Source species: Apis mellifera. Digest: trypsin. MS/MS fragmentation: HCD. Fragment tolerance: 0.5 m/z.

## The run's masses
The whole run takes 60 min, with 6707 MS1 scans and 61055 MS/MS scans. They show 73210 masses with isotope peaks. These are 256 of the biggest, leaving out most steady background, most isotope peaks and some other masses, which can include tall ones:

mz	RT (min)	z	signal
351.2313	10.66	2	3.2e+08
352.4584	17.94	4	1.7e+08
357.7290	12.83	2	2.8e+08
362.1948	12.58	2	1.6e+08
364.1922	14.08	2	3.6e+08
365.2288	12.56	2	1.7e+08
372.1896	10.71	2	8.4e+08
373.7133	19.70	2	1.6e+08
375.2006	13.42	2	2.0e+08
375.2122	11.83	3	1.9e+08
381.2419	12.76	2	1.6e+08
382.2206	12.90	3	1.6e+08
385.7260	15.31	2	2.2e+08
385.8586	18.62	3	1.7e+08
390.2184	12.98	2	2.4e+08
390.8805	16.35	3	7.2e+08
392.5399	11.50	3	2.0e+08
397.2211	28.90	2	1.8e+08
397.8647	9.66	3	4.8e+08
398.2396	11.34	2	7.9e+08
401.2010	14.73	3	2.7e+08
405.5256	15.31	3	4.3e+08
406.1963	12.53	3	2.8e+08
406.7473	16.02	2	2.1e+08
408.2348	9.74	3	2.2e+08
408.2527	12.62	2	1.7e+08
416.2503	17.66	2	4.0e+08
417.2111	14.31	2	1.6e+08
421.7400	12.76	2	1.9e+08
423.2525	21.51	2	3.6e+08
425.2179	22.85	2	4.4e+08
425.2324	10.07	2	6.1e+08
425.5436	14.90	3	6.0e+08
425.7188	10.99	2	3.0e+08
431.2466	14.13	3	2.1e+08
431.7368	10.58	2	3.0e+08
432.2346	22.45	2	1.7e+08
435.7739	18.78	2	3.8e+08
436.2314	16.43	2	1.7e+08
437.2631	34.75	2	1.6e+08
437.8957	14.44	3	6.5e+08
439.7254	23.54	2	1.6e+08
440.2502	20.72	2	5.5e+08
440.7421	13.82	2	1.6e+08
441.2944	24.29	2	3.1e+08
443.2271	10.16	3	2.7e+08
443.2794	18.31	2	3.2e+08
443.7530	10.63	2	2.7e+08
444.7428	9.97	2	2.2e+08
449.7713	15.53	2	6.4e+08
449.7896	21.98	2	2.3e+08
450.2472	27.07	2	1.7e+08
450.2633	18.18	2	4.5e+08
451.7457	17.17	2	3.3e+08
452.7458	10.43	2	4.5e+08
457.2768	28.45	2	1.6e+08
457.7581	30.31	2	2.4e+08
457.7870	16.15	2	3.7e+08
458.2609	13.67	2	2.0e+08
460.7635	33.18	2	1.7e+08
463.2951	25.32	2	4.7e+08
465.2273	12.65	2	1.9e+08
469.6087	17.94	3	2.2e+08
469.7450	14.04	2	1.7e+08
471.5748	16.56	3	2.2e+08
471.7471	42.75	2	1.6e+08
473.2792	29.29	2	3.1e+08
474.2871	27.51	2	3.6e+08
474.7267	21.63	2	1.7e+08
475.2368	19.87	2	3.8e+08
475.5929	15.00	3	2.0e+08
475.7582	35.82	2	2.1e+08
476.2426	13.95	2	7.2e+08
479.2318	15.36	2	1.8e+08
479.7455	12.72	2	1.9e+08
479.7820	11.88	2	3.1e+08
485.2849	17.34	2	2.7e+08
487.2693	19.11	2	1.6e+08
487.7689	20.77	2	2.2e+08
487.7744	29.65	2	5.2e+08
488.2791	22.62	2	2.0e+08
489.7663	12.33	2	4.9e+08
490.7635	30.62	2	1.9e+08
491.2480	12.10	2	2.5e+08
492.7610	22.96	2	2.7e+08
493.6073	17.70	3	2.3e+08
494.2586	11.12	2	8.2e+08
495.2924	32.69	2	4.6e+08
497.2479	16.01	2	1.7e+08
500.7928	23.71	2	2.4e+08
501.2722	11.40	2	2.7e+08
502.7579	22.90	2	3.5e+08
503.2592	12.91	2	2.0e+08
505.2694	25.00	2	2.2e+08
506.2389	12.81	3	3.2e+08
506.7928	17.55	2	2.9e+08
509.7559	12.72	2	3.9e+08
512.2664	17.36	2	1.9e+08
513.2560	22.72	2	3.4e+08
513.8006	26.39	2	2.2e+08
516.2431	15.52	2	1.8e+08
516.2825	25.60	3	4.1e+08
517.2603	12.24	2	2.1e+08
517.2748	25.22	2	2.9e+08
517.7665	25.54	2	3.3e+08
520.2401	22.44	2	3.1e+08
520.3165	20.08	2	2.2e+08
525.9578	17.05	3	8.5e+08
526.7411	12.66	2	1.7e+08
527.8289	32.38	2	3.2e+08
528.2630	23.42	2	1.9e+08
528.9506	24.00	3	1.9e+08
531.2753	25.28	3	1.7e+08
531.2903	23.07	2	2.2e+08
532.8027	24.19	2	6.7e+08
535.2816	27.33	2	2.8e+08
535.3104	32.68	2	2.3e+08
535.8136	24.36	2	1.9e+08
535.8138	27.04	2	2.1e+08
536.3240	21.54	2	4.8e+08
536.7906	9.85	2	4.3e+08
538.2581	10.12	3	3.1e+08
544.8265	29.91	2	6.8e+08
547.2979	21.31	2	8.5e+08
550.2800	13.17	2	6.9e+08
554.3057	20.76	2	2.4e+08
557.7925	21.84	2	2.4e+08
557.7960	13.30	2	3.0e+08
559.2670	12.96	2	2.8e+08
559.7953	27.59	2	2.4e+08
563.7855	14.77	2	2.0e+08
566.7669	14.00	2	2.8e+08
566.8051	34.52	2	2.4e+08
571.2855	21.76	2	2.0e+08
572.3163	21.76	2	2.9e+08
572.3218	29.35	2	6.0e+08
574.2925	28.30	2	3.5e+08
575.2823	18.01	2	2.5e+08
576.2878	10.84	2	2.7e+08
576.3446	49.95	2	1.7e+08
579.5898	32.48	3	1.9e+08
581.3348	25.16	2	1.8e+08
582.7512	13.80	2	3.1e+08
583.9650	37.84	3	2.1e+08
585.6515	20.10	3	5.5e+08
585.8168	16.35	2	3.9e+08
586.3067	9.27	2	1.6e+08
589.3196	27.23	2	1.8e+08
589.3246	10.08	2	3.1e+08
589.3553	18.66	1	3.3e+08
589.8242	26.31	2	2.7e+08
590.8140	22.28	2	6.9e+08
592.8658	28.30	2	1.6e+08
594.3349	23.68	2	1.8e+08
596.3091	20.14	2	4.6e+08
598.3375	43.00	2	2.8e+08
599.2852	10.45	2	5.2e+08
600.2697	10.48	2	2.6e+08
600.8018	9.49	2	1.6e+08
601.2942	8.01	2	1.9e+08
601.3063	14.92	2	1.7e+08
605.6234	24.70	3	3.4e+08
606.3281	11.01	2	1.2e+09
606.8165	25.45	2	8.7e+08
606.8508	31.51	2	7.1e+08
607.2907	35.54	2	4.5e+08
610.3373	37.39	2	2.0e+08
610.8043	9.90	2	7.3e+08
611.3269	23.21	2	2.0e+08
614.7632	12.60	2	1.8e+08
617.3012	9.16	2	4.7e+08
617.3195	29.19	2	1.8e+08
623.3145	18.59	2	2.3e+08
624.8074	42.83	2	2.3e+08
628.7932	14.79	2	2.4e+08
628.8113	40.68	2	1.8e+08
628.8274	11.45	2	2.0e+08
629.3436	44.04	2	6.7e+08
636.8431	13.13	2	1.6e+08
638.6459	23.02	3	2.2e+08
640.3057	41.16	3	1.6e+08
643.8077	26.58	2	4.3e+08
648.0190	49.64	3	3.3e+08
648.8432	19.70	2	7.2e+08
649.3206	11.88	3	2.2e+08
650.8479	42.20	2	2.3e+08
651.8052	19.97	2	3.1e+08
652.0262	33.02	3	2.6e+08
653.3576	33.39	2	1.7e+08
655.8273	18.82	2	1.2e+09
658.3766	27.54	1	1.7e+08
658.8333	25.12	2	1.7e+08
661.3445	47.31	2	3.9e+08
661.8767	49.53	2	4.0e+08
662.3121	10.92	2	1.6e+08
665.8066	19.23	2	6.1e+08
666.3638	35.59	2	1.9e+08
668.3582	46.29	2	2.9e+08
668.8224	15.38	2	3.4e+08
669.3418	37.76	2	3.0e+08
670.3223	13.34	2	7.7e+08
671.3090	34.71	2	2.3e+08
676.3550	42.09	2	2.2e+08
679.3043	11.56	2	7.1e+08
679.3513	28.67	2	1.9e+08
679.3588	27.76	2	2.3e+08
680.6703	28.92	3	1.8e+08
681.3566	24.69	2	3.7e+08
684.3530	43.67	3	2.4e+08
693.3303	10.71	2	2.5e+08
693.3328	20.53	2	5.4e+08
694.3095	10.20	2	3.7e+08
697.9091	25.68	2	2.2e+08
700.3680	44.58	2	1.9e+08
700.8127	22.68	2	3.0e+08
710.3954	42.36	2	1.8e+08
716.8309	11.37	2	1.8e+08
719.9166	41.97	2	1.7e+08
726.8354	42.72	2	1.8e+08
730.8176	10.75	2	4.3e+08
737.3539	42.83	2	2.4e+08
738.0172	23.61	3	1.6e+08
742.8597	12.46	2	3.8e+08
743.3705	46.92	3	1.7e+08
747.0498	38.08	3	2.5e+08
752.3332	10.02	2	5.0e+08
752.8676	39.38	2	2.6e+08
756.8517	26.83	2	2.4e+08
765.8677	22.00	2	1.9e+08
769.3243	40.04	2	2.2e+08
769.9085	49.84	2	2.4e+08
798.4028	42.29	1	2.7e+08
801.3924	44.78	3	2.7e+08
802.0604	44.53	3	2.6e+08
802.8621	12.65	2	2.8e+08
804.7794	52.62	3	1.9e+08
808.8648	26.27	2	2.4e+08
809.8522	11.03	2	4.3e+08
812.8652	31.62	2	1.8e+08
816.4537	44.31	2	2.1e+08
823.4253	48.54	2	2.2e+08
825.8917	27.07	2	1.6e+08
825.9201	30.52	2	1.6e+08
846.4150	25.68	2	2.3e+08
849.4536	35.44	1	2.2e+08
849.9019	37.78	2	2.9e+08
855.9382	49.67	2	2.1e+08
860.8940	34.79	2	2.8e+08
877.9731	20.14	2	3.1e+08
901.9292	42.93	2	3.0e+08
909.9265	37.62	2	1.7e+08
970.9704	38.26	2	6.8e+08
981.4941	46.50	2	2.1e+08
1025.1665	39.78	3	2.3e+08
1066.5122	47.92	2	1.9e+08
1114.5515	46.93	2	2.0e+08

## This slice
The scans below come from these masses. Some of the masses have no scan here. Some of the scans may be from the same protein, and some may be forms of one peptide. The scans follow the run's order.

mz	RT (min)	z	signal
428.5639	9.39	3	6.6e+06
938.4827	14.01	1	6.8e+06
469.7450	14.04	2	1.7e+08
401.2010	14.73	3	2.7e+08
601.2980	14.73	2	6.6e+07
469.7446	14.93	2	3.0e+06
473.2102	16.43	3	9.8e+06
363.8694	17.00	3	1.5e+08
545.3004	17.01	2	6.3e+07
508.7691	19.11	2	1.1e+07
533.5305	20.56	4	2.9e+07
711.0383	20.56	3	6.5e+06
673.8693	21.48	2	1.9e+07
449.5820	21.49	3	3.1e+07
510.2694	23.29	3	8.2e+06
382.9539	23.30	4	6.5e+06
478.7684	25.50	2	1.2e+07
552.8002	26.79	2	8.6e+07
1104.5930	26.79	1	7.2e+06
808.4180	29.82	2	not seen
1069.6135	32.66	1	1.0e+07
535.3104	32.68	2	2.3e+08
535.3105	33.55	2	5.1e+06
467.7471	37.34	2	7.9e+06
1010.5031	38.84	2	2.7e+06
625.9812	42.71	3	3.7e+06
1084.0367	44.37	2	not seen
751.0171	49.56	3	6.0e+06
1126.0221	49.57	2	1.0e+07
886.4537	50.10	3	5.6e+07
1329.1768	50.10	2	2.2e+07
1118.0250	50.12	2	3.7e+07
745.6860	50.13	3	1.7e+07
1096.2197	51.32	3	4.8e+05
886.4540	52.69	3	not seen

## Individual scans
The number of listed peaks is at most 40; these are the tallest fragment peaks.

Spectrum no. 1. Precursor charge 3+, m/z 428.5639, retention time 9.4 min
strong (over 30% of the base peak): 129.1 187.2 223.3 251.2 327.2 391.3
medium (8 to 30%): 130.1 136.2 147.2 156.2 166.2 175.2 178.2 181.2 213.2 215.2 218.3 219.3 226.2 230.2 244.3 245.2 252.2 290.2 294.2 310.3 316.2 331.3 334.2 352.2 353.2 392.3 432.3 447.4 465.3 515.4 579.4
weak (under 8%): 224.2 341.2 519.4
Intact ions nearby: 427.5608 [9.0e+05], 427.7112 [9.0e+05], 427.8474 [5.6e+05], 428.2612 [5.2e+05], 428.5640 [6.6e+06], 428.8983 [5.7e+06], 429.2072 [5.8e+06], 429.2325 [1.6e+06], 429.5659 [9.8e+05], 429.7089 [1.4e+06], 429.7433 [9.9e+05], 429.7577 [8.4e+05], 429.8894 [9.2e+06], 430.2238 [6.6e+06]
Ranking:
1. HITINADKPM(+15.99)K, firm, 99%
Source protein: Hexamerin 70a (Hex70a, A0A8U0WQF3)
Annotation:
251.2: b2
129.1: y1-H2O
223.3: a2
391.3: y3
352.2: b3
290.2: b5++
147.2: y1
579.4: b5
334.2: b3-H2O
294.2: y2
465.3: b4
447.4: b4-H2O or b8++
392.3: y3 13C
519.4: y4

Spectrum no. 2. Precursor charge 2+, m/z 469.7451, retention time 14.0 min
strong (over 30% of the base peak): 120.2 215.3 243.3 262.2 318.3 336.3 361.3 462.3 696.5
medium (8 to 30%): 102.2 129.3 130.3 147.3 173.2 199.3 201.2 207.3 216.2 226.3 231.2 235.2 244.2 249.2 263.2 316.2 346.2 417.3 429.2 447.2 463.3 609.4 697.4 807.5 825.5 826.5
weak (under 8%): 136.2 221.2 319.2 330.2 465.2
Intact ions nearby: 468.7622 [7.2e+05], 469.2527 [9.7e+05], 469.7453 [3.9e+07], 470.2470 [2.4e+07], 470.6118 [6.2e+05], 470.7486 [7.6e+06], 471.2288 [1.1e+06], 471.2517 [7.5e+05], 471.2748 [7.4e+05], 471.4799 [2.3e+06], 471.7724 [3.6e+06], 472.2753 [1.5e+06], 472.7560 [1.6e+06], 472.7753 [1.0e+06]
Ranking:
1. IESFTVDK, firm, 99%
Source protein: Hexamerin 70a (Hex70a, A0A8U0WQF3)
Annotation:
215.3: a2
262.2: y2
696.5: y6
462.3: y4
243.3: b2
361.3: y3
120.2: immonium F
147.3: y1
825.5: y7
129.3: y1-H2O
697.4: y6 13C
463.3: y4 13C
807.5: y7-H2O
826.5: y7 13C
609.4: y5
330.2: b3

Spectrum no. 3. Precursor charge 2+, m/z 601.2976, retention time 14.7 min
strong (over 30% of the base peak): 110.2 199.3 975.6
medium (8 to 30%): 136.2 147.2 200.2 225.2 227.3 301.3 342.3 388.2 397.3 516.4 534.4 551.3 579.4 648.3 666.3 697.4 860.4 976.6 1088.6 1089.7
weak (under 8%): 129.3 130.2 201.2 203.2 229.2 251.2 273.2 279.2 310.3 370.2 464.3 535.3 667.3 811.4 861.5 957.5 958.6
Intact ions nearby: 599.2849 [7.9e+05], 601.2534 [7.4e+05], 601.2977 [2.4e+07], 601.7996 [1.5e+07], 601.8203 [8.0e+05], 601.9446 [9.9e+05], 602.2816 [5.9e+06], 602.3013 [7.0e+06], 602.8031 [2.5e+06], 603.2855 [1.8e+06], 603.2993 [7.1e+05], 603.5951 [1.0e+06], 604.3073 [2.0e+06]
Ranking:
1. IIDYYHSYK, firm, 99%
Source protein: Hexamerin 70a (Hex70a, A0A8U0WQF3)
Annotation:
199.3: a2
975.6: y7
110.2: immonium H
534.4: y4
976.6: y7 13C
397.3: y3
136.2: immonium Y
697.4: y5
860.4: y6
227.3: b2
1088.6: y8
147.2: y1
342.3: b3
516.4: y4-H2O
1089.7: y8 13C
129.3: y1-H2O
535.3: y4 13C
310.3: y2
957.5: y7-H2O
861.5: y6 13C

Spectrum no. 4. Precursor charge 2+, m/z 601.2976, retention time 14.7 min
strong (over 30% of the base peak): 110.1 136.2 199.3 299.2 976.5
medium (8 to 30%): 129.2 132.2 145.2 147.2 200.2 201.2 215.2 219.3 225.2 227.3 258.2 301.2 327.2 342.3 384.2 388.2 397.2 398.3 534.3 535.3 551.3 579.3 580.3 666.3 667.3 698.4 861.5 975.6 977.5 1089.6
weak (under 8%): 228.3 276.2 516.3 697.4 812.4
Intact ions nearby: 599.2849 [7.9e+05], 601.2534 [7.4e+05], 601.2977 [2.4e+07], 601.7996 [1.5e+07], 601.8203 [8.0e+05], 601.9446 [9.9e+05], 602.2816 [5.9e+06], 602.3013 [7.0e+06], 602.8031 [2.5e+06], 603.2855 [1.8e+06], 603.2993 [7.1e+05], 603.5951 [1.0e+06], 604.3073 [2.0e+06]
The same precursor as scan 3 and at about the same time. The peaks in common include that scan's b2, b3, y1, y3, y4, y5 and y7.
Ranking:
1. IIDYYHSYK, firm, 99%
Source protein: Hexamerin 70a (Hex70a, A0A8U0WQF3)
Annotation:
199.3: a2
136.2: immonium Y
110.1: immonium H
534.3: y4
397.2: y3
147.2: y1
227.3: b2
975.6: y7
129.2: y1-H2O
342.3: b3
697.4: y5
516.3: y4-H2O

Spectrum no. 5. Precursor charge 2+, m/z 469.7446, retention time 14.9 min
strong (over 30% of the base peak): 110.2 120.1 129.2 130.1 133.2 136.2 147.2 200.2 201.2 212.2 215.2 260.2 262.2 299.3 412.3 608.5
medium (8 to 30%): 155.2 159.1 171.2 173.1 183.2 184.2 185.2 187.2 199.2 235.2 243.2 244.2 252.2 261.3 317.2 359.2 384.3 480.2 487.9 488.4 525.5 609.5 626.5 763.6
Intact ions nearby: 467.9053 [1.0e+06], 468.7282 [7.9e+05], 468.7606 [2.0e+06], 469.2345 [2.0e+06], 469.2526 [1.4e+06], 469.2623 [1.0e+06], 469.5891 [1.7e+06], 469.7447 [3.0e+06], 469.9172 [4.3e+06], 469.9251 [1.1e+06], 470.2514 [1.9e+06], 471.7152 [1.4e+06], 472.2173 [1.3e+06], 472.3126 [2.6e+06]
Same precursor as scan 2. Recurring here: that scan's b2, y1 and y2.
Ranking:
1. IESFTVDK, good, 95%
Source protein: Hexamerin 70a (Hex70a, A0A8U0WQF3)
Annotation:
120.1: immonium F
129.2: y1-H2O
147.2: y1
215.2: a2
262.2: y2
243.2: b2

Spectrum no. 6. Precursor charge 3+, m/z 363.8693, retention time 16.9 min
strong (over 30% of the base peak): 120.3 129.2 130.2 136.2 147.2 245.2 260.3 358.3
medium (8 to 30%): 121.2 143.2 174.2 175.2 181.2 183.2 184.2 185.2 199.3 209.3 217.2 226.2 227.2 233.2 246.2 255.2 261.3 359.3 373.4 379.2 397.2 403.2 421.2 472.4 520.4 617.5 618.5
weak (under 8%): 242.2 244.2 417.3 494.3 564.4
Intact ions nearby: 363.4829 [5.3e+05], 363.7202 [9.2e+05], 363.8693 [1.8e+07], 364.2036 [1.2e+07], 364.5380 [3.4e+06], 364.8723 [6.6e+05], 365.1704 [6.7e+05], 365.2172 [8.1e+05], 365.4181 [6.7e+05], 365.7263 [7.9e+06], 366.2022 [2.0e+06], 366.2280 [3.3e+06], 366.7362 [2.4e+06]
Ranking:
1. NDDKPFLIK, firm, 98%
Source protein: Hexamerin 70a (Hex70a, A0A8U0WQF3)
Annotation:
129.2: y1-H2O
147.2: y1
120.3: immonium F
260.3: y2
358.3: precursor-H2O+++
373.4: y3 or y6++
617.5: y5
472.4: b8++
520.4: y4
618.5: y5 13C
242.2: y2-H2O

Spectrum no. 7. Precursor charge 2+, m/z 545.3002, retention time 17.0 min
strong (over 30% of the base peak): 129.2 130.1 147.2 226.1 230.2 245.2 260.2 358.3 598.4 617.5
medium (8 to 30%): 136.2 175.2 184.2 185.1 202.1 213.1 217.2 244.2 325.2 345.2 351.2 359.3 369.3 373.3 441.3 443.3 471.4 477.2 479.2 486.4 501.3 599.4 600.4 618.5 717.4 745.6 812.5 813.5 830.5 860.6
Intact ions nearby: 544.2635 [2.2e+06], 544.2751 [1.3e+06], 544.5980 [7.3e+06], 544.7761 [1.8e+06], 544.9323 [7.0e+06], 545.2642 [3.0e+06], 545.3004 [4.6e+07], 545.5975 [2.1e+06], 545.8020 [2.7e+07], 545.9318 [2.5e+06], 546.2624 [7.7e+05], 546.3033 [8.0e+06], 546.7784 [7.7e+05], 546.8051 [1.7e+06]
Same neutral mass as scan 6, in a different charge state and at about the same time. Shared peaks include that scan's y1, y2 and y5.
Ranking:
1. NDDKPFLIK, firm, 99%
Source protein: Hexamerin 70a (Hex70a, A0A8U0WQF3)
Annotation:
129.2: y1-H2O
147.2: y1
617.5: y5
260.2: y2
230.2: b2
618.5: y5 13C
373.3: y3
830.5: b7
345.2: b3
717.4: b6
202.1: a2
860.6: y7
813.5: b7-NH3
745.6: y6
213.1: b2-NH3
812.5: b7-H2O

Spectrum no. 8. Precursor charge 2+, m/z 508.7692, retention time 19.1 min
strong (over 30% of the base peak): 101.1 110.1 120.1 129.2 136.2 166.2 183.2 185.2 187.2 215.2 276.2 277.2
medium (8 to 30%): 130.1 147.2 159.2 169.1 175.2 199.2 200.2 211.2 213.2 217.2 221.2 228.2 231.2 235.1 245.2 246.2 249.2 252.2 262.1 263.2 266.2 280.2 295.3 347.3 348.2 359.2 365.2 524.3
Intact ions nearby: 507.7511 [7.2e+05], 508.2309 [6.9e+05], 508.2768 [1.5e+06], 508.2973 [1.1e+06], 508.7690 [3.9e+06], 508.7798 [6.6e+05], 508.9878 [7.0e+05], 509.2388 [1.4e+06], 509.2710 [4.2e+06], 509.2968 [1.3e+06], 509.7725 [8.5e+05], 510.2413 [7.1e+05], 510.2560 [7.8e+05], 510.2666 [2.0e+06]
Ranking:
1. LNHKPFNF, firm, 99%
Source protein: Hexamerin 70a (Hex70a, A0A8U0WQF3)
Annotation:
120.1: immonium F
110.1: immonium H
166.2: y1
200.2: a2
365.2: b3
280.2: y2
348.2: b3-NH3
211.2: b2-NH3
524.3: y4
228.2: b2
347.3: b3-H2O
262.1: y2-H2O

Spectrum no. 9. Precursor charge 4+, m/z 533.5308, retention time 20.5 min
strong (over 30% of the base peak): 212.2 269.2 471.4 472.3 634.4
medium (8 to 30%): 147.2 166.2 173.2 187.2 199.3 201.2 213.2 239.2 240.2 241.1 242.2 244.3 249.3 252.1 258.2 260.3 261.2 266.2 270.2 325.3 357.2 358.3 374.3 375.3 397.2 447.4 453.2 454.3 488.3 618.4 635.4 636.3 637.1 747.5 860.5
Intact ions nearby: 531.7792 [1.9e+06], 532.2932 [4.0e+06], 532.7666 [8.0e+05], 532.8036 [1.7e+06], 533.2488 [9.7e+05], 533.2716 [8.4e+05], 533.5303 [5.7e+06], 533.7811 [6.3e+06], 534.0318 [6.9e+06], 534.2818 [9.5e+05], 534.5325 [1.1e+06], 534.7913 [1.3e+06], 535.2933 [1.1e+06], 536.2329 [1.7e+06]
Ranking:
1. MHQKPYNKDEIIYPNLK, firm, 99%
Source protein: Hexamerin 70a (Hex70a, A0A8U0WQF3)
Annotation:
471.4: y4
269.2: b2
634.4: y5
472.3: y4 13C
260.3: y2
747.5: y6
147.2: y1
397.2: b3
635.4: y5 13C
374.3: y3
860.5: y7
199.3: b3++

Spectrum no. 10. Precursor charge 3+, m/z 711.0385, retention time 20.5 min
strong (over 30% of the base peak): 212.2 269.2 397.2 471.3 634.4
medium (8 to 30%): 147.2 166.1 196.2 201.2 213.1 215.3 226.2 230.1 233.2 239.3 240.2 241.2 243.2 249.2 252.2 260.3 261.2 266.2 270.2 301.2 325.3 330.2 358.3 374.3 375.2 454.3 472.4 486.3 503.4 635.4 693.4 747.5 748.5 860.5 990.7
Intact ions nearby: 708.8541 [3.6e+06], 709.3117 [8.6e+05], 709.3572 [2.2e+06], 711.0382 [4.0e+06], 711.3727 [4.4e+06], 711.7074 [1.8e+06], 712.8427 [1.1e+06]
The same neutral mass as scan 9, at another charge and at about the same time. The peaks in common include that scan's b3, y1, y2, y3, y4, y5, y6 and y7.
Ranking:
1. MHQKPYNKDEIIYPNLK, firm, 99%
Source protein: Hexamerin 70a (Hex70a, A0A8U0WQF3)
Annotation:
269.2: b2
471.3: y4
397.2: b3
634.4: y5
747.5: y6
472.4: y4 13C
147.2: y1
260.3: y2
454.3: y4-NH3
860.5: y7
374.3: y3
243.2: y2-NH3
748.5: y6 13C
635.4: y5 13C

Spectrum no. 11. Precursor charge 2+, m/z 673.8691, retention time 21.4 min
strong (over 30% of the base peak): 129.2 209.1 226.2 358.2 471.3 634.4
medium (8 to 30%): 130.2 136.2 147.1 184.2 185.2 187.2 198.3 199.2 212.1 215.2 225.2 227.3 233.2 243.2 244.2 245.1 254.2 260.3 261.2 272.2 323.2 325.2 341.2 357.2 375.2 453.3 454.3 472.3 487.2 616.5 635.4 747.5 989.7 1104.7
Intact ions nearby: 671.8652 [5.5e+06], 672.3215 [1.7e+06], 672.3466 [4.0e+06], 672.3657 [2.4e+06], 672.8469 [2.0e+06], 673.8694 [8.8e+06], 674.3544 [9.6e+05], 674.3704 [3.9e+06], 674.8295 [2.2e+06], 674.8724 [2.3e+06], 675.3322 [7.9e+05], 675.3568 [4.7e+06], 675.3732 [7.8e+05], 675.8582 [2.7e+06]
Compared with scan 10, the neutral mass is about 784.37 Da lighter. Recurring here: that scan's y1, y2, y4, y5 and y6.
Ranking:
1. NKDEIIYPNLK, firm, 99%
Source protein: Hexamerin 70a (Hex70a, A0A8U0WQF3)
Annotation:
471.3: y4
129.2: y1-H2O
358.2: b3
634.4: y5
226.2: b2-NH3
136.2: immonium Y
243.2: b2
472.3: y4 13C
260.3: y2
147.1: y1
454.3: y4-NH3
747.5: y6
341.2: b3-NH3
1104.7: y9
357.2: y3-NH3 or b6++
215.2: a2
225.2: b2-H2O
989.7: y8
635.4: y5 13C
453.3: y4-H2O
487.2: b4

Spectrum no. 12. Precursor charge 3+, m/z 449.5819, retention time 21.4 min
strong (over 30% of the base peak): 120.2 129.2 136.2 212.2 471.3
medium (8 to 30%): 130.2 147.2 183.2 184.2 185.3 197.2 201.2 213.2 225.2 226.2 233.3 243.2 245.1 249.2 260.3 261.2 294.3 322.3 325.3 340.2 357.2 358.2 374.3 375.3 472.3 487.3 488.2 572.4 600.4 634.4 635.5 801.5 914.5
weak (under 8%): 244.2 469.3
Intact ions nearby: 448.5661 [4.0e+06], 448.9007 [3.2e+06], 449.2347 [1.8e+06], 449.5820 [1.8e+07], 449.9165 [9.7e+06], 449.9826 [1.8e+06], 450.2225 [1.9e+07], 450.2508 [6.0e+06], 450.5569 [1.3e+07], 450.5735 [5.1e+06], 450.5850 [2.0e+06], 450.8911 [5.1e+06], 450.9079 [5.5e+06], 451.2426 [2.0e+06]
The same neutral mass as scan 11, at another charge and at about the same time. Recurring here: scan 11's b2, b3, y1, y2, y4 and y5.
Ranking:
1. NKDEIIYPNLK, firm, 99%
Source protein: Hexamerin 70a (Hex70a, A0A8U0WQF3)
Annotation:
136.2: immonium Y
471.3: y4
129.2: y1-H2O
147.2: y1
358.2: b3
600.4: b5
487.3: b4 or b8++
634.4: y5
243.2: b2
472.3: y4 13C
260.3: y2
357.2: b6++ or y3-NH3
225.2: b2-H2O
374.3: y3
635.5: y5 13C
340.2: b3-H2O
469.3: b4-H2O

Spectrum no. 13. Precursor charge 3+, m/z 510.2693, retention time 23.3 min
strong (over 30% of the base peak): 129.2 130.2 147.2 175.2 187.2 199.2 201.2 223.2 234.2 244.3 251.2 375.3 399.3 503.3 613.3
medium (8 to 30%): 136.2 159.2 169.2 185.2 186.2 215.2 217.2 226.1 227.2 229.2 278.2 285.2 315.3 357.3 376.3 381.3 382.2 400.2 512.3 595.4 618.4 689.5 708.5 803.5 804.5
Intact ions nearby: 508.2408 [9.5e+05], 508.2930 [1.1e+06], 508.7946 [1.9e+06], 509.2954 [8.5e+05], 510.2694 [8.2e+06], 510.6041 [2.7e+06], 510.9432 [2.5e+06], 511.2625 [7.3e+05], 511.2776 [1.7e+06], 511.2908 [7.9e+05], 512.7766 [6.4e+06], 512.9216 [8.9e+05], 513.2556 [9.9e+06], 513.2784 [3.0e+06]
Ranking:
1. NFHITINADKPMK, firm, 99%
Source protein: Hexamerin 70a (Hex70a, A0A8U0WQF3)
Annotation:
375.3: y3
129.2: y1-H2O
399.3: b3
147.2: y1
234.2: a2
613.3: b5
503.3: y4
595.4: b5-H2O
803.5: y7
512.3: b4
689.5: y6
381.3: b3-H2O
618.4: y5
376.3: y3 13C
357.3: y3-H2O
278.2: y2
400.2: b3 13C
804.5: y7 13C

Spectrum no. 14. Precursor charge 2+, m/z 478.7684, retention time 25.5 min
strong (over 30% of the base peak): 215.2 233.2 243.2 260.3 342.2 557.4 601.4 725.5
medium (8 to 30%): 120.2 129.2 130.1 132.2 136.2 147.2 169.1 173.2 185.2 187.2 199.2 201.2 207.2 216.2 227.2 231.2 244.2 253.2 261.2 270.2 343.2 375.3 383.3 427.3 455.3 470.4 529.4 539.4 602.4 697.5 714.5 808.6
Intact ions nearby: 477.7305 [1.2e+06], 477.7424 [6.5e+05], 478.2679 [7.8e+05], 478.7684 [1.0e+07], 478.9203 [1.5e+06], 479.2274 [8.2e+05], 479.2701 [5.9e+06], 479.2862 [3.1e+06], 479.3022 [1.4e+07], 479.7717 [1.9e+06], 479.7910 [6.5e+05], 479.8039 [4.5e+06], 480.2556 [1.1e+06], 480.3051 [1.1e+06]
Ranking:
1. IEIPEDLK, firm, 99%
Source protein: Hexamerin 70a (Hex70a, A0A8U0WQF3)
Annotation:
215.2: a2
243.2: b2
601.4: y5
260.3: y2
602.4: y5 13C
147.2: y1
375.3: y3
129.2: y1-H2O
714.5: y6
697.5: b6

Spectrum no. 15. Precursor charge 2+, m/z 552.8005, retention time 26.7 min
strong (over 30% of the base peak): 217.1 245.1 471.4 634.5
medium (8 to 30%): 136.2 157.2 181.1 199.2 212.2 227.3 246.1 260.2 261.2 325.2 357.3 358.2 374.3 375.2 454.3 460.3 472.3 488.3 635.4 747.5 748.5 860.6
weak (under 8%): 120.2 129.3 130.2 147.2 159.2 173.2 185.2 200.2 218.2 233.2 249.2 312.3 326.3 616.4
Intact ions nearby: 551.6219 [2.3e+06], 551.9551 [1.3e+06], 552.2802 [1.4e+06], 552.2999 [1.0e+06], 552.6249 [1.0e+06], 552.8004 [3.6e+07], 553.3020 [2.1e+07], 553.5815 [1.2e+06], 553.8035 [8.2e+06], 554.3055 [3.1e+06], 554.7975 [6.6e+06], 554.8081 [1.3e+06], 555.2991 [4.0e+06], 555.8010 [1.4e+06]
Relative to scan 11, the neutral mass is about 242.14 Da lighter. Shared peaks include scan 11's y1, y2, y4, y5 and y6. Moved by the same mass: that scan's b4 to 245.1 (b2 here).
Ranking:
1. DEIIYPNLK, firm, 99%
Source protein: Hexamerin 70a (Hex70a, A0A8U0WQF3)
Annotation:
471.4: y4
245.1: b2
217.1: a2
634.5: y5
747.5: y6
358.2: b3
472.3: y4 13C
635.4: y5 13C
260.2: y2
374.3: y3
136.2: immonium Y
357.3: y3-NH3
860.6: y7
748.5: y6 13C
147.2: y1
129.3: y1-H2O

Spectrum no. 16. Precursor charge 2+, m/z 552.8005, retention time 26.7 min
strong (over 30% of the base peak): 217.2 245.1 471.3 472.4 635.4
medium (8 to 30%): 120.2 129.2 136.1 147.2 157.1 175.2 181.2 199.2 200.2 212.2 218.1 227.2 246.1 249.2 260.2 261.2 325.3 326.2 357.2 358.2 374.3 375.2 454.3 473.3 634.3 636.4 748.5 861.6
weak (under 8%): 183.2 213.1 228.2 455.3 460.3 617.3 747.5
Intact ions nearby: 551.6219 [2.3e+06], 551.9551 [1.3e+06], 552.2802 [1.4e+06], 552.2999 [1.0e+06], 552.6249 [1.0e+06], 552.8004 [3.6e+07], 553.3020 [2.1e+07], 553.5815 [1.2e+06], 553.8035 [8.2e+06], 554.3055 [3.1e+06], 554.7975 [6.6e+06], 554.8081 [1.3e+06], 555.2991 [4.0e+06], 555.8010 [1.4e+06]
The same precursor as scan 15 and at about the same time. The peaks in common include scan 15's b2, b3, y1, y2, y3, y4 and y6.
Ranking:
1. DEIIYPNLK, firm, 99%
Source protein: Hexamerin 70a (Hex70a, A0A8U0WQF3)
Annotation:
245.1: b2
471.3: y4
217.2: a2
634.3: b5 or y5
358.2: b3
260.2: y2
136.1: immonium Y
374.3: y3
454.3: y4-NH3
147.2: y1
129.2: y1-H2O
357.2: y3-NH3
747.5: y6

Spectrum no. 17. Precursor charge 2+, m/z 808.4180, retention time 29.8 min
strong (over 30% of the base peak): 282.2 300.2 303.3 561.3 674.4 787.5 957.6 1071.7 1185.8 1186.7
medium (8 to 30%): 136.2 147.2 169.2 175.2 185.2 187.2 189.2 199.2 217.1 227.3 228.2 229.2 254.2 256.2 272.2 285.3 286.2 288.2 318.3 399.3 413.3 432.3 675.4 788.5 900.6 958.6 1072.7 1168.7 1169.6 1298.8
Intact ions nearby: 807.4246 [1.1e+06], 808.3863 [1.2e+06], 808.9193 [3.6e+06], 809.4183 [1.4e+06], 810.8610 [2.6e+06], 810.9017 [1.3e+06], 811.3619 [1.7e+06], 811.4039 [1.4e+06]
Ranking:
1. DTTINNGLLLEEQR, firm, 99%
Source protein: Hexamerin 70a (Hex70a, A0A8U0WQF3)
Annotation:
300.2: b3-H2O
1185.8: y10
787.5: y6
674.4: y5
1186.7: y10 13C
957.6: y8
303.3: y2
561.3: y4
1071.7: y9
432.3: y3
175.2: y1
199.2: b2-H2O
1168.7: y10-NH3
788.5: y6 13C
958.6: y8 13C
1072.7: y9 13C
286.2: y2-NH3
318.3: b3
900.6: y7
1169.6: y10-NH3 13C
1298.8: y11
413.3: b4-H2O
675.4: y5 13C
189.2: a2
285.3: y2-H2O
217.1: b2

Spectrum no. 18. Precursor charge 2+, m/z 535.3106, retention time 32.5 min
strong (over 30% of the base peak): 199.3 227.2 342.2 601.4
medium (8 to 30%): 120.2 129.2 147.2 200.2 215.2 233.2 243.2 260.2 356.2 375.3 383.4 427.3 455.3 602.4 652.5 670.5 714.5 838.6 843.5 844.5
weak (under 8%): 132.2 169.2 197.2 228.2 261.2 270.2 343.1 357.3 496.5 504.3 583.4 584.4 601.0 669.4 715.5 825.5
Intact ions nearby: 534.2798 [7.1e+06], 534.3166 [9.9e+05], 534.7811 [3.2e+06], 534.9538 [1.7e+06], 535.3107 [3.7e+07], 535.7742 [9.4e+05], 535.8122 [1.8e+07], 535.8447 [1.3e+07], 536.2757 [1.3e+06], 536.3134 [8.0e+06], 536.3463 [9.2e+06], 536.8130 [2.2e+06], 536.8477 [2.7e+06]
Relative to scan 14, this peptide measures about 113.08 Da heavier. Recurring here: scan 14's y1, y2, y3, y5 and y6. Shifted by that mass: that scan's b2 to 356.2 (b3 here).
Ranking:
1. LIEIPEDLK, firm, 99%
Source protein: Hexamerin 70a (Hex70a, A0A8U0WQF3)
Annotation:
199.3: a2
601.4: y5
227.2: b2
260.2: y2
602.4: y5 13C
843.5: y7
356.2: b3
375.3: y3
243.2: y2-NH3
714.5: y6
844.5: y7 13C
147.2: y1
129.2: y1-H2O
583.4: y5-H2O
825.5: y7-H2O
504.3: y4
715.5: y6 13C

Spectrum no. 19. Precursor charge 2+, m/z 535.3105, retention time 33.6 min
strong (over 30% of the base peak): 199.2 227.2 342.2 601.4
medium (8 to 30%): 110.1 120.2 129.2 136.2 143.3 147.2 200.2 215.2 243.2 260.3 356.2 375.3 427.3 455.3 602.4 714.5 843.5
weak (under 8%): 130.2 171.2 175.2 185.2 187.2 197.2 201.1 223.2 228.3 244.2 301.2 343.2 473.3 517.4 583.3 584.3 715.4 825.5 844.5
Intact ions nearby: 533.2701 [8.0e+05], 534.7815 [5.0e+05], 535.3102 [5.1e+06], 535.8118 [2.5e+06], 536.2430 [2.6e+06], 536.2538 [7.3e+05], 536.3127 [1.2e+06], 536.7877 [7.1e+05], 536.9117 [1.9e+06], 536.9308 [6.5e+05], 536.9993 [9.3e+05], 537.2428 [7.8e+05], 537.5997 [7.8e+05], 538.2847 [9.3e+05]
The same precursor as scan 18. Shared peaks include scan 18's b2, b3, y1, y2, y3, y5, y6 and y7.
Ranking:
1. LIEIPEDLK, firm, 99%
Source protein: Hexamerin 70a (Hex70a, A0A8U0WQF3)
Annotation:
199.2: a2
601.4: y5
227.2: b2
602.4: y5 13C
260.3: y2
843.5: y7
356.2: b3
243.2: y2-NH3
375.3: y3
147.2: y1
714.5: y6
129.2: y1-H2O
844.5: y7 13C
825.5: y7-H2O
583.3: y5-H2O
301.2: y5++
715.4: y6 13C

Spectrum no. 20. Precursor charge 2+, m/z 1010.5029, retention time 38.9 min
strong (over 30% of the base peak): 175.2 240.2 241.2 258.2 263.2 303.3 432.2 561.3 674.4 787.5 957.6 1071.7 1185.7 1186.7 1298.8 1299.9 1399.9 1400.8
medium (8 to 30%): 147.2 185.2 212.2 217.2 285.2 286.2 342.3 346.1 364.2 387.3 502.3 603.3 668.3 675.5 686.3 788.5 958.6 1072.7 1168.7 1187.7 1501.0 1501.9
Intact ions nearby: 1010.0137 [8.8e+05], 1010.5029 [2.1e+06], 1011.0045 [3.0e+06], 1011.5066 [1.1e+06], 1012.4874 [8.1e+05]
Compared with scan 17, this peptide measures about 404.17 Da heavier. Shared peaks include scan 17's y3, y4, y5, y6, y8, y9, y10 and y11.
Ranking:
1. EQFDTTINNGLLLEEQR, firm, 99%
Source protein: Hexamerin 70a (Hex70a, A0A8U0WQF3)
Annotation:
1185.7: y10
240.2: b2-H2O
258.2: b2
1186.7: y10 13C
303.3: y2
561.3: y4
674.4: y5
787.5: y6
175.2: y1
1298.8: y11
957.6: y8
1299.9: y11 13C
432.2: y3
1399.9: y12
1071.7: y9
1400.8: y12 13C
502.3: b4-H2O
387.3: b3-H2O
1168.7: y10-NH3
1501.0: y13
1072.7: y9 13C
1501.9: y13 13C
286.2: y2-NH3
788.5: y6 13C
285.2: y2-H2O
958.6: y8 13C
675.5: y5 13C
603.3: b5-H2O

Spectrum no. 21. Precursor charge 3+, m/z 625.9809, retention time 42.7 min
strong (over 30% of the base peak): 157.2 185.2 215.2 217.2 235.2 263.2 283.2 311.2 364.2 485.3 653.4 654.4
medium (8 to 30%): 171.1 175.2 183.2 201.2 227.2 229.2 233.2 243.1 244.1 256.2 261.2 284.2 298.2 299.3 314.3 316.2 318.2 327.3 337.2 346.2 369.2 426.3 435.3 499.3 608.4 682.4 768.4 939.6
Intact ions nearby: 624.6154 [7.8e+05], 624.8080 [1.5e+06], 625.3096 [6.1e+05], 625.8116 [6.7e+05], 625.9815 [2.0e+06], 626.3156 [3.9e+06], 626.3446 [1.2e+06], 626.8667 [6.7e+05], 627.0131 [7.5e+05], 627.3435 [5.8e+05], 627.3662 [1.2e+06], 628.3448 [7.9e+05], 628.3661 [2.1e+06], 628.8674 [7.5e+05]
Ranking:
1. ALEIFSTSMKDPAFYR, good, 90%
Source protein: Hexamerin 70a (Hex70a, A0A8U0WQF3)
Annotation:
653.4: y5
157.2: a2
185.2: b2
485.3: y3
654.4: y5 13C
243.1: y3++
608.4: y10++
175.2: y1
314.3: b3
327.3: y5++
435.3: y11+++
768.4: y6

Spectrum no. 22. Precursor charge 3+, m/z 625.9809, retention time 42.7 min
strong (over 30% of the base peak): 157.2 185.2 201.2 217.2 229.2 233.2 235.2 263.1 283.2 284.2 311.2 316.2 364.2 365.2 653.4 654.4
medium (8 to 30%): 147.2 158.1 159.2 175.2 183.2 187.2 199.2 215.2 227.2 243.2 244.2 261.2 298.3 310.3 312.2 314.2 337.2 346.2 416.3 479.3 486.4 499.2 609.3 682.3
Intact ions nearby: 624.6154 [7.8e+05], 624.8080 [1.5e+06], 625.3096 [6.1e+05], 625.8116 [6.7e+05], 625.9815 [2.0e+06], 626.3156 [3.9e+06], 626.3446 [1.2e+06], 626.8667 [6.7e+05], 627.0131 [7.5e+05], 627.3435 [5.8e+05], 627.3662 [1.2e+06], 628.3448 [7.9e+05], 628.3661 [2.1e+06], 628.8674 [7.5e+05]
Ranking:
1. ALEIFSTSMKDPAFYR, speculative, 35%
2. something else, fair, 65%
Source protein: Hexamerin 70a (Hex70a, A0A8U0WQF3), if the peptide is right
Annotation:
157.2: a2 or y1-H2O
653.4: y5
185.2: b2
243.2: y3++
175.2: y1
314.2: b3
416.3: b8-H2O++

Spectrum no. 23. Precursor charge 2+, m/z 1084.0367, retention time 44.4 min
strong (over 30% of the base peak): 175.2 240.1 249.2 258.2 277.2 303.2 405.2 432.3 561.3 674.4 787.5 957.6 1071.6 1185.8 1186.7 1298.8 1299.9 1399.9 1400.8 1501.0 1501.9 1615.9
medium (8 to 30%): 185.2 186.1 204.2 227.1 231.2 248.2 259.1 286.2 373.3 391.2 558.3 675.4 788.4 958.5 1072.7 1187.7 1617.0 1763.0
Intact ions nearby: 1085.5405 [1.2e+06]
Against scan 20, this peptide measures about 147.07 Da heavier. Shared peaks include that scan's y5, y6, y8, y9, y10, y11, y12 and y13. Shifted by that mass: scan 20's b2 to 405.2 (b3 here).
Ranking:
1. FEQFDTTINNGLLLEEQR, firm, 99%
Source protein: Hexamerin 70a (Hex70a, A0A8U0WQF3)
Annotation:
1185.8: y10
1186.7: y10 13C
277.2: b2
303.2: y2
674.4: y5
405.2: b3
175.2: y1
561.3: y4
1298.8: y11
249.2: a2
1501.0: y13
1399.9: y12
787.5: y6
957.6: y8
1400.8: y12 13C
1299.9: y11 13C
432.3: y3
1615.9: y14
1071.6: y9
1501.9: y13 13C
788.4: y6 13C
1763.0: y15
1617.0: y14 13C
1072.7: y9 13C
286.2: y2-NH3
675.4: y5 13C
958.5: y8 13C

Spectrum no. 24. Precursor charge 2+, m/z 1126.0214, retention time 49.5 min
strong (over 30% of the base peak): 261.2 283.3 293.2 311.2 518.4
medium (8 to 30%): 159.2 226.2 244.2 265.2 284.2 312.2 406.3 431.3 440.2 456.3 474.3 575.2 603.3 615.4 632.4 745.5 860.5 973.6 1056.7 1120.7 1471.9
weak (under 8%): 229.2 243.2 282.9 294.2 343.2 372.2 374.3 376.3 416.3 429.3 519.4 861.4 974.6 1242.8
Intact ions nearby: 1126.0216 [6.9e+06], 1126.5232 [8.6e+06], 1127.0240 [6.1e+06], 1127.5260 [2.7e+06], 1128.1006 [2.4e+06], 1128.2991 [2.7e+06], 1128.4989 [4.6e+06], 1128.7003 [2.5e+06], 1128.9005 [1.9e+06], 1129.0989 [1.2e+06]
Ranking:
1. YFYEIDNWM(+15.99)LDLNSGLNK, firm, 99%
Source protein: Hexamerin 70a (Hex70a, A0A8U0WQF3)
Annotation:
283.3: a2
311.2: b2
293.2: b2-H2O
518.4: y5
261.2: y2
632.4: y6
474.3: b3
745.5: y7
431.3: y4
860.5: y8
973.6: y9
603.3: b4
244.2: y2-NH3
1120.7: y10
575.2: a4
456.3: b3-H2O
159.2: immonium W
615.4: y6-NH3
374.3: y3
974.6: y9 13C
519.4: y5 13C
861.4: y8 13C
243.2: y2-H2O

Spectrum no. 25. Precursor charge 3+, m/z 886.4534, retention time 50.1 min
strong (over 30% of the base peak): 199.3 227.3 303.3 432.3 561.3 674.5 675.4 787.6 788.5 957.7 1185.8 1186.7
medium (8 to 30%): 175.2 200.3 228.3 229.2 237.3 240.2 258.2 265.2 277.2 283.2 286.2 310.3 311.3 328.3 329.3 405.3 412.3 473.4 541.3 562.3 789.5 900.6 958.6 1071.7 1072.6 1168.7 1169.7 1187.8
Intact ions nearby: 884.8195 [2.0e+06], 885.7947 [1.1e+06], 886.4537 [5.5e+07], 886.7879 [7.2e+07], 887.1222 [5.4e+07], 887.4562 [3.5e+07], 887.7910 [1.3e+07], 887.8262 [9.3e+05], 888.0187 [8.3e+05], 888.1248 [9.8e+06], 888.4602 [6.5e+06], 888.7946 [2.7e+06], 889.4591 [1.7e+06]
Against scan 23, this peptide measures about 490.28 Da heavier. The peaks in common include that scan's y2, y3, y4, y5, y6, y8, y9 and y10.
Ranking:
1. LITYFEQFDTTINNGLLLEEQR, firm, 99%
Source protein: Hexamerin 70a (Hex70a, A0A8U0WQF3)
Annotation:
787.6: y6
674.5: y5
199.3: a2
561.3: y4
1185.8: y10
303.3: y2
227.3: b2
957.7: y8
788.5: y6 13C
1186.7: y10 13C
432.3: y3
675.4: y5 13C
1071.7: y9
328.3: b3
286.2: y2-NH3
175.2: y1
310.3: b3-H2O
958.6: y8 13C
900.6: y7
1168.7: y10-NH3
562.3: y4 13C
1072.6: y9 13C
473.4: b4-H2O
1169.7: y10-NH3 13C

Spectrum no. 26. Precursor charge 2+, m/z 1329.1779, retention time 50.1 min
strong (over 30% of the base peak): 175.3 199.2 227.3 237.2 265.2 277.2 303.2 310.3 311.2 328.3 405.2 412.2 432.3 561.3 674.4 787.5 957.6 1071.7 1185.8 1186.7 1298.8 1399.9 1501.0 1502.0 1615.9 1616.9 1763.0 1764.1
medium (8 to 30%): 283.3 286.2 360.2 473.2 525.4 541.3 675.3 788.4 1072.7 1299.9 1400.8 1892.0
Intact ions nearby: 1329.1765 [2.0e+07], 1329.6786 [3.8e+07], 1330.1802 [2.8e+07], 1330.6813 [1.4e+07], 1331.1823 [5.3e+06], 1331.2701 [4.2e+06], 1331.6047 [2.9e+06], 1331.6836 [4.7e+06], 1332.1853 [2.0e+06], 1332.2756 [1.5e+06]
Same neutral mass as scan 25, in a different charge state and at about the same time. Recurring here: that scan's y2, y3, y4, y5, y6, y8, y9 and y10.
Ranking:
1. LITYFEQFDTTINNGLLLEEQR, firm, 99%
Source protein: Hexamerin 70a (Hex70a, A0A8U0WQF3)
Annotation:
1185.8: y10
303.2: y2
1501.0: y13
674.4: y5
328.3: b3
432.3: y3
310.3: b3-H2O
561.3: y4
1615.9: y14
1616.9: y14 13C
957.6: y8
227.3: b2
1186.7: y10 13C
787.5: y6
175.3: y1
1298.8: y11
1763.0: y15
199.2: a2
1399.9: y12
1071.7: y9
1502.0: y13 13C
1400.8: y12 13C
1299.9: y11 13C
1072.7: y9 13C
675.3: y5 13C
286.2: y2-NH3
473.2: b4-H2O
788.4: y6 13C

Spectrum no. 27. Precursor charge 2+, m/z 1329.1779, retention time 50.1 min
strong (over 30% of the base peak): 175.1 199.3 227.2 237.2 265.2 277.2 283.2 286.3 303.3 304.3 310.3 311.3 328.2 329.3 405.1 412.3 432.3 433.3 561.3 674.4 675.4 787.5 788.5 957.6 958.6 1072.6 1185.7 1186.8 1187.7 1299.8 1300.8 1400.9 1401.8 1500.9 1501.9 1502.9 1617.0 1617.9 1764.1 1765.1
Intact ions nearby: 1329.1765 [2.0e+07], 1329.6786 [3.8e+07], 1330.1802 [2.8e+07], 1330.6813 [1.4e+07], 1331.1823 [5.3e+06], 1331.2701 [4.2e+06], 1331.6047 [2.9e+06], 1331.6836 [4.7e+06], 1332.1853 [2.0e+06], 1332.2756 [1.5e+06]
The same precursor as scan 26 and at about the same time. Recurring here: that scan's y2, y3, y4, y5, y6, y8, y10 and y13.
Ranking:
1. LITYFEQFDTTINNGLLLEEQR, firm, 99%
Source protein: Hexamerin 70a (Hex70a, A0A8U0WQF3)
Annotation:
303.3: y2
432.3: y3
310.3: b3-H2O
227.2: b2
674.4: y5
199.3: a2
1185.7: y10
561.3: y4
328.2: b3
787.5: y6
957.6: y8
175.1: y1
1500.9: y13
675.4: y5 13C

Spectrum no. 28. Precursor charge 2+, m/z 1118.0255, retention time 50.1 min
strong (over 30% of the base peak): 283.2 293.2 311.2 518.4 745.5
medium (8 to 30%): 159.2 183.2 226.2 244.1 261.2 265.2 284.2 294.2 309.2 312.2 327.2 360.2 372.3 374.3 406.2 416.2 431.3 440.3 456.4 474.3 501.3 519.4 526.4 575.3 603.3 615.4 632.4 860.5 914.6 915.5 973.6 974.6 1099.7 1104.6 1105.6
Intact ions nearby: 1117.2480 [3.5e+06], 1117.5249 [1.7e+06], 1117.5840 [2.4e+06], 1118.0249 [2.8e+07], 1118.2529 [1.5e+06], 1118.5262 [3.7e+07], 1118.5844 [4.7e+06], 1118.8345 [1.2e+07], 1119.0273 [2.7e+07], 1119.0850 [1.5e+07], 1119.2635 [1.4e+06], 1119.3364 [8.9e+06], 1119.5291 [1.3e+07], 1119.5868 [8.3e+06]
Compared with scan 24, the neutral mass is about 15.99 Da lighter. The peaks in common include scan 24's y2, y3, y4, y5, y6, y7, y8 and y9. Moved by the same mass: scan 24's y10 to 1104.6.
Ranking:
1. YFYEIDNWMLDLNSGLNK, firm, 99%
Source protein: Hexamerin 70a (Hex70a, A0A8U0WQF3)
Annotation:
283.2: a2
311.2: b2
293.2: b2-H2O
745.5: y7
518.4: y5
632.4: y6
860.5: y8
431.3: y4
261.2: y2
474.3: b3
1104.6: y10
973.6: y9
1105.6: y10 13C
603.3: b4
244.1: y2-NH3
974.6: y9 13C
159.2: immonium W
615.4: y6-NH3
519.4: y5 13C
374.3: y3
575.3: a4
501.3: y5-NH3

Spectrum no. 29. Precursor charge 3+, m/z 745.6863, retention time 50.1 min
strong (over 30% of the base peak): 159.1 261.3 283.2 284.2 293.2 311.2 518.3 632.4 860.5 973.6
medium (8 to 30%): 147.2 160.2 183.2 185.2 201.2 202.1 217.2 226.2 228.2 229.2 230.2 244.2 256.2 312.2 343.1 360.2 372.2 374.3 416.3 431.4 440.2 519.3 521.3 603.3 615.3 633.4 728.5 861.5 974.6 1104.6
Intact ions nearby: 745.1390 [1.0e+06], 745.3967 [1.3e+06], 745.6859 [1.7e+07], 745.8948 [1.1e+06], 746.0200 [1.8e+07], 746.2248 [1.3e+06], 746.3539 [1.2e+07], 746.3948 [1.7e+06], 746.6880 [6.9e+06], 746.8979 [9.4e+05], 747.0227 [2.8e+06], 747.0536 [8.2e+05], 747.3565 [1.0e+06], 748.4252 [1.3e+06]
The same neutral mass as scan 28, at another charge and at about the same time. Recurring here: scan 28's y2, y3, y4, y5, y6, y8, y9 and y10.
Ranking:
1. YFYEIDNWMLDLNSGLNK, firm, 99%
Source protein: Hexamerin 70a (Hex70a, A0A8U0WQF3)
Annotation:
159.1: immonium W
283.2: a2
261.3: y2
973.6: y9
311.2: b2
860.5: y8
518.3: y5
632.4: y6
293.2: b2-H2O
974.6: y9 13C
431.4: y4
861.5: y8 13C
615.3: y6-NH3
603.3: b4
633.4: y6 13C
374.3: y3
1104.6: y10
147.2: y1
244.2: y2-NH3
416.3: b6++
728.5: y7-NH3
519.3: y5 13C

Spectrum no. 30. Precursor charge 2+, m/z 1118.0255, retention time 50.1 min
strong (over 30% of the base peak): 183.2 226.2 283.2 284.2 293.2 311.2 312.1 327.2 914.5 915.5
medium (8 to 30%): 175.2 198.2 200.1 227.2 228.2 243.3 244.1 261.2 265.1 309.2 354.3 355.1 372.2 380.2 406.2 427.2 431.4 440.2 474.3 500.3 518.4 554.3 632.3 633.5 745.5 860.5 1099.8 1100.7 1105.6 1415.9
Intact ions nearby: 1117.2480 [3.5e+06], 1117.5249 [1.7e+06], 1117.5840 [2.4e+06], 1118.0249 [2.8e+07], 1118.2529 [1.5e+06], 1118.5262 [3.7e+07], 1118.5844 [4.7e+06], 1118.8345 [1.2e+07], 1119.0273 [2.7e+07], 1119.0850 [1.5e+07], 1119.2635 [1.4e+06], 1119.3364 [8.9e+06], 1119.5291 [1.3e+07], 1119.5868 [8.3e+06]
The same precursor as scan 28 and at about the same time. Shared peaks include scan 28's b2, b3, y2, y4, y5, y6, y7 and y8.
Ranking:
1. YFYEIDNWMLDLNSGLNK, good, 90%
Source protein: Hexamerin 70a (Hex70a, A0A8U0WQF3)
Annotation:
283.2: a2
311.2: b2
293.2: b2-H2O
244.1: y2-NH3
261.2: y2
500.3: y5-H2O
243.3: y2-H2O
518.4: y5
632.3: y6
474.3: b3
860.5: y8
431.4: y4
745.5: y7

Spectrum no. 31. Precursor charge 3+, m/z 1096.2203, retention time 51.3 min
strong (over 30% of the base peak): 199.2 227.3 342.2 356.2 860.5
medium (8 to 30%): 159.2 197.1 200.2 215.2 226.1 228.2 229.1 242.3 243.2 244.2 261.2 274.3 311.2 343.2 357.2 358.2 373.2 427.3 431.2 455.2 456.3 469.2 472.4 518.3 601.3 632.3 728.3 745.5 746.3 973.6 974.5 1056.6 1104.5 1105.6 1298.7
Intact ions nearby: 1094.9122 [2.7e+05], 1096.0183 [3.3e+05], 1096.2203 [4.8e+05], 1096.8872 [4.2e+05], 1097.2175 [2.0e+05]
Ranking:
1. LIEIPEDLKYFYEIDNWMLDLNSGLNK as its M+1 isotope, good, 90%
Source protein: Hexamerin 70a (Hex70a, A0A8U0WQF3)
Annotation:
227.3: b2
199.2: a2
356.2: b3
860.5: y8
745.5: y7
973.6: y9
261.2: y2
243.2: y2-H2O
159.2: immonium W
518.3: y5
974.5: y9 13C
1104.5: y10
431.2: y4 or y8++
632.3: y6
1105.6: y10 13C
373.2: y7++
746.3: y7 13C
469.2: b4

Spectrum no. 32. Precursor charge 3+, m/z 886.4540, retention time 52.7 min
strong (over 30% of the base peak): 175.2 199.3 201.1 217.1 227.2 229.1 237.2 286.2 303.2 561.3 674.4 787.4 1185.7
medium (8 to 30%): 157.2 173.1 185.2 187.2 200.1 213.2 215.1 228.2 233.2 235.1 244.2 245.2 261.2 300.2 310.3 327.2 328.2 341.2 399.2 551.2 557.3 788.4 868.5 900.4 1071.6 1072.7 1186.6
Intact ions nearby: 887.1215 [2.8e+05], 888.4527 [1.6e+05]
The same neutral mass as scan 26, in a different charge state, but 3 min later. The peaks in common include scan 26's b3, y1, y2, y4, y5, y6, y9 and y10.
Ranking:
1. LITYFEQFDTTINNGLLLEEQR, firm, 99%
Source protein: Hexamerin 70a (Hex70a, A0A8U0WQF3)
Annotation:
199.3: a2
787.4: y6
674.4: y5
227.2: b2
303.2: y2
217.1: y3++
1185.7: y10
561.3: y4
286.2: y2-NH3
175.2: y1
788.4: y6 13C
1071.6: y9
328.2: b3
300.2: a3
157.2: y1-H2O
310.3: b3-H2O
1186.6: y10 13C
1072.7: y9 13C
900.4: y7

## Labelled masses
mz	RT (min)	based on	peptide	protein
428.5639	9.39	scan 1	HITINADKPM(+15.99)K	Hex70a
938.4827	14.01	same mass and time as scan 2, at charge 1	IESFTVDK	Hex70a
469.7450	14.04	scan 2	IESFTVDK	Hex70a
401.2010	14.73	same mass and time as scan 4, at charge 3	IIDYYHSYK	Hex70a
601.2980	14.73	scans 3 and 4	IIDYYHSYK	Hex70a
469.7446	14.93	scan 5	IESFTVDK	Hex70a
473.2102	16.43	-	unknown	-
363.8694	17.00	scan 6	NDDKPFLIK	Hex70a
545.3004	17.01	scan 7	NDDKPFLIK	Hex70a
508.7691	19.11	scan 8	LNHKPFNF	Hex70a
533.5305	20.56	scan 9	MHQKPYNKDEIIYPNLK	Hex70a
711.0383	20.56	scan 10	MHQKPYNKDEIIYPNLK	Hex70a
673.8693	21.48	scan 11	NKDEIIYPNLK	Hex70a
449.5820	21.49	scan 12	NKDEIIYPNLK	Hex70a
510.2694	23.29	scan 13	NFHITINADKPMK	Hex70a
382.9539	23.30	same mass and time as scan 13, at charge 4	NFHITINADKPMK	Hex70a
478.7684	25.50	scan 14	IEIPEDLK	Hex70a
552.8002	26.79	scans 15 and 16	DEIIYPNLK	Hex70a
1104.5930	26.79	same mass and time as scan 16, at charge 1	DEIIYPNLK	Hex70a
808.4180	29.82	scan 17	DTTINNGLLLEEQR	Hex70a
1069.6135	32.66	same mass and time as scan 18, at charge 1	LIEIPEDLK	Hex70a
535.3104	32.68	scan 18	LIEIPEDLK	Hex70a
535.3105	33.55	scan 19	LIEIPEDLK	Hex70a
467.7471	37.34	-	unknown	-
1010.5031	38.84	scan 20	EQFDTTINNGLLLEEQR	Hex70a
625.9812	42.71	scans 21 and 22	ALEIFSTSMKDPAFYR	Hex70a
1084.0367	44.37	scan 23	FEQFDTTINNGLLLEEQR	Hex70a
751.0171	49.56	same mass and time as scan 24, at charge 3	YFYEIDNWM(+15.99)LDLNSGLNK	Hex70a
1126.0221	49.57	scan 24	YFYEIDNWM(+15.99)LDLNSGLNK	Hex70a
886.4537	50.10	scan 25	LITYFEQFDTTINNGLLLEEQR	Hex70a
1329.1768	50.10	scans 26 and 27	LITYFEQFDTTINNGLLLEEQR	Hex70a
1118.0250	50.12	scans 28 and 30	YFYEIDNWMLDLNSGLNK	Hex70a
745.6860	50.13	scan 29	YFYEIDNWMLDLNSGLNK	Hex70a
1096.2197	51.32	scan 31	LIEIPEDLKYFYEIDNWMLDLNSGLNK as its M+1 isotope	Hex70a
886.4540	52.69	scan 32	LITYFEQFDTTINNGLLLEEQR	Hex70a

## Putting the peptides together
- Scans 1, 2, 3, 4, 5, 6, 7, 8, 9, 10, 11, 12, 13, 14, 15, 16, 17, 18, 19, 20, 21, 23, 24, 25, 26, 27, 28, 29, 30, 31 and 32: 18 peptides of Hexamerin 70a (Hex70a, A0A8U0WQF3). These scans cover residues 405-420, 425-489, 495-513 and 530-556 of its 684 residues. Scan 22 may belong here too.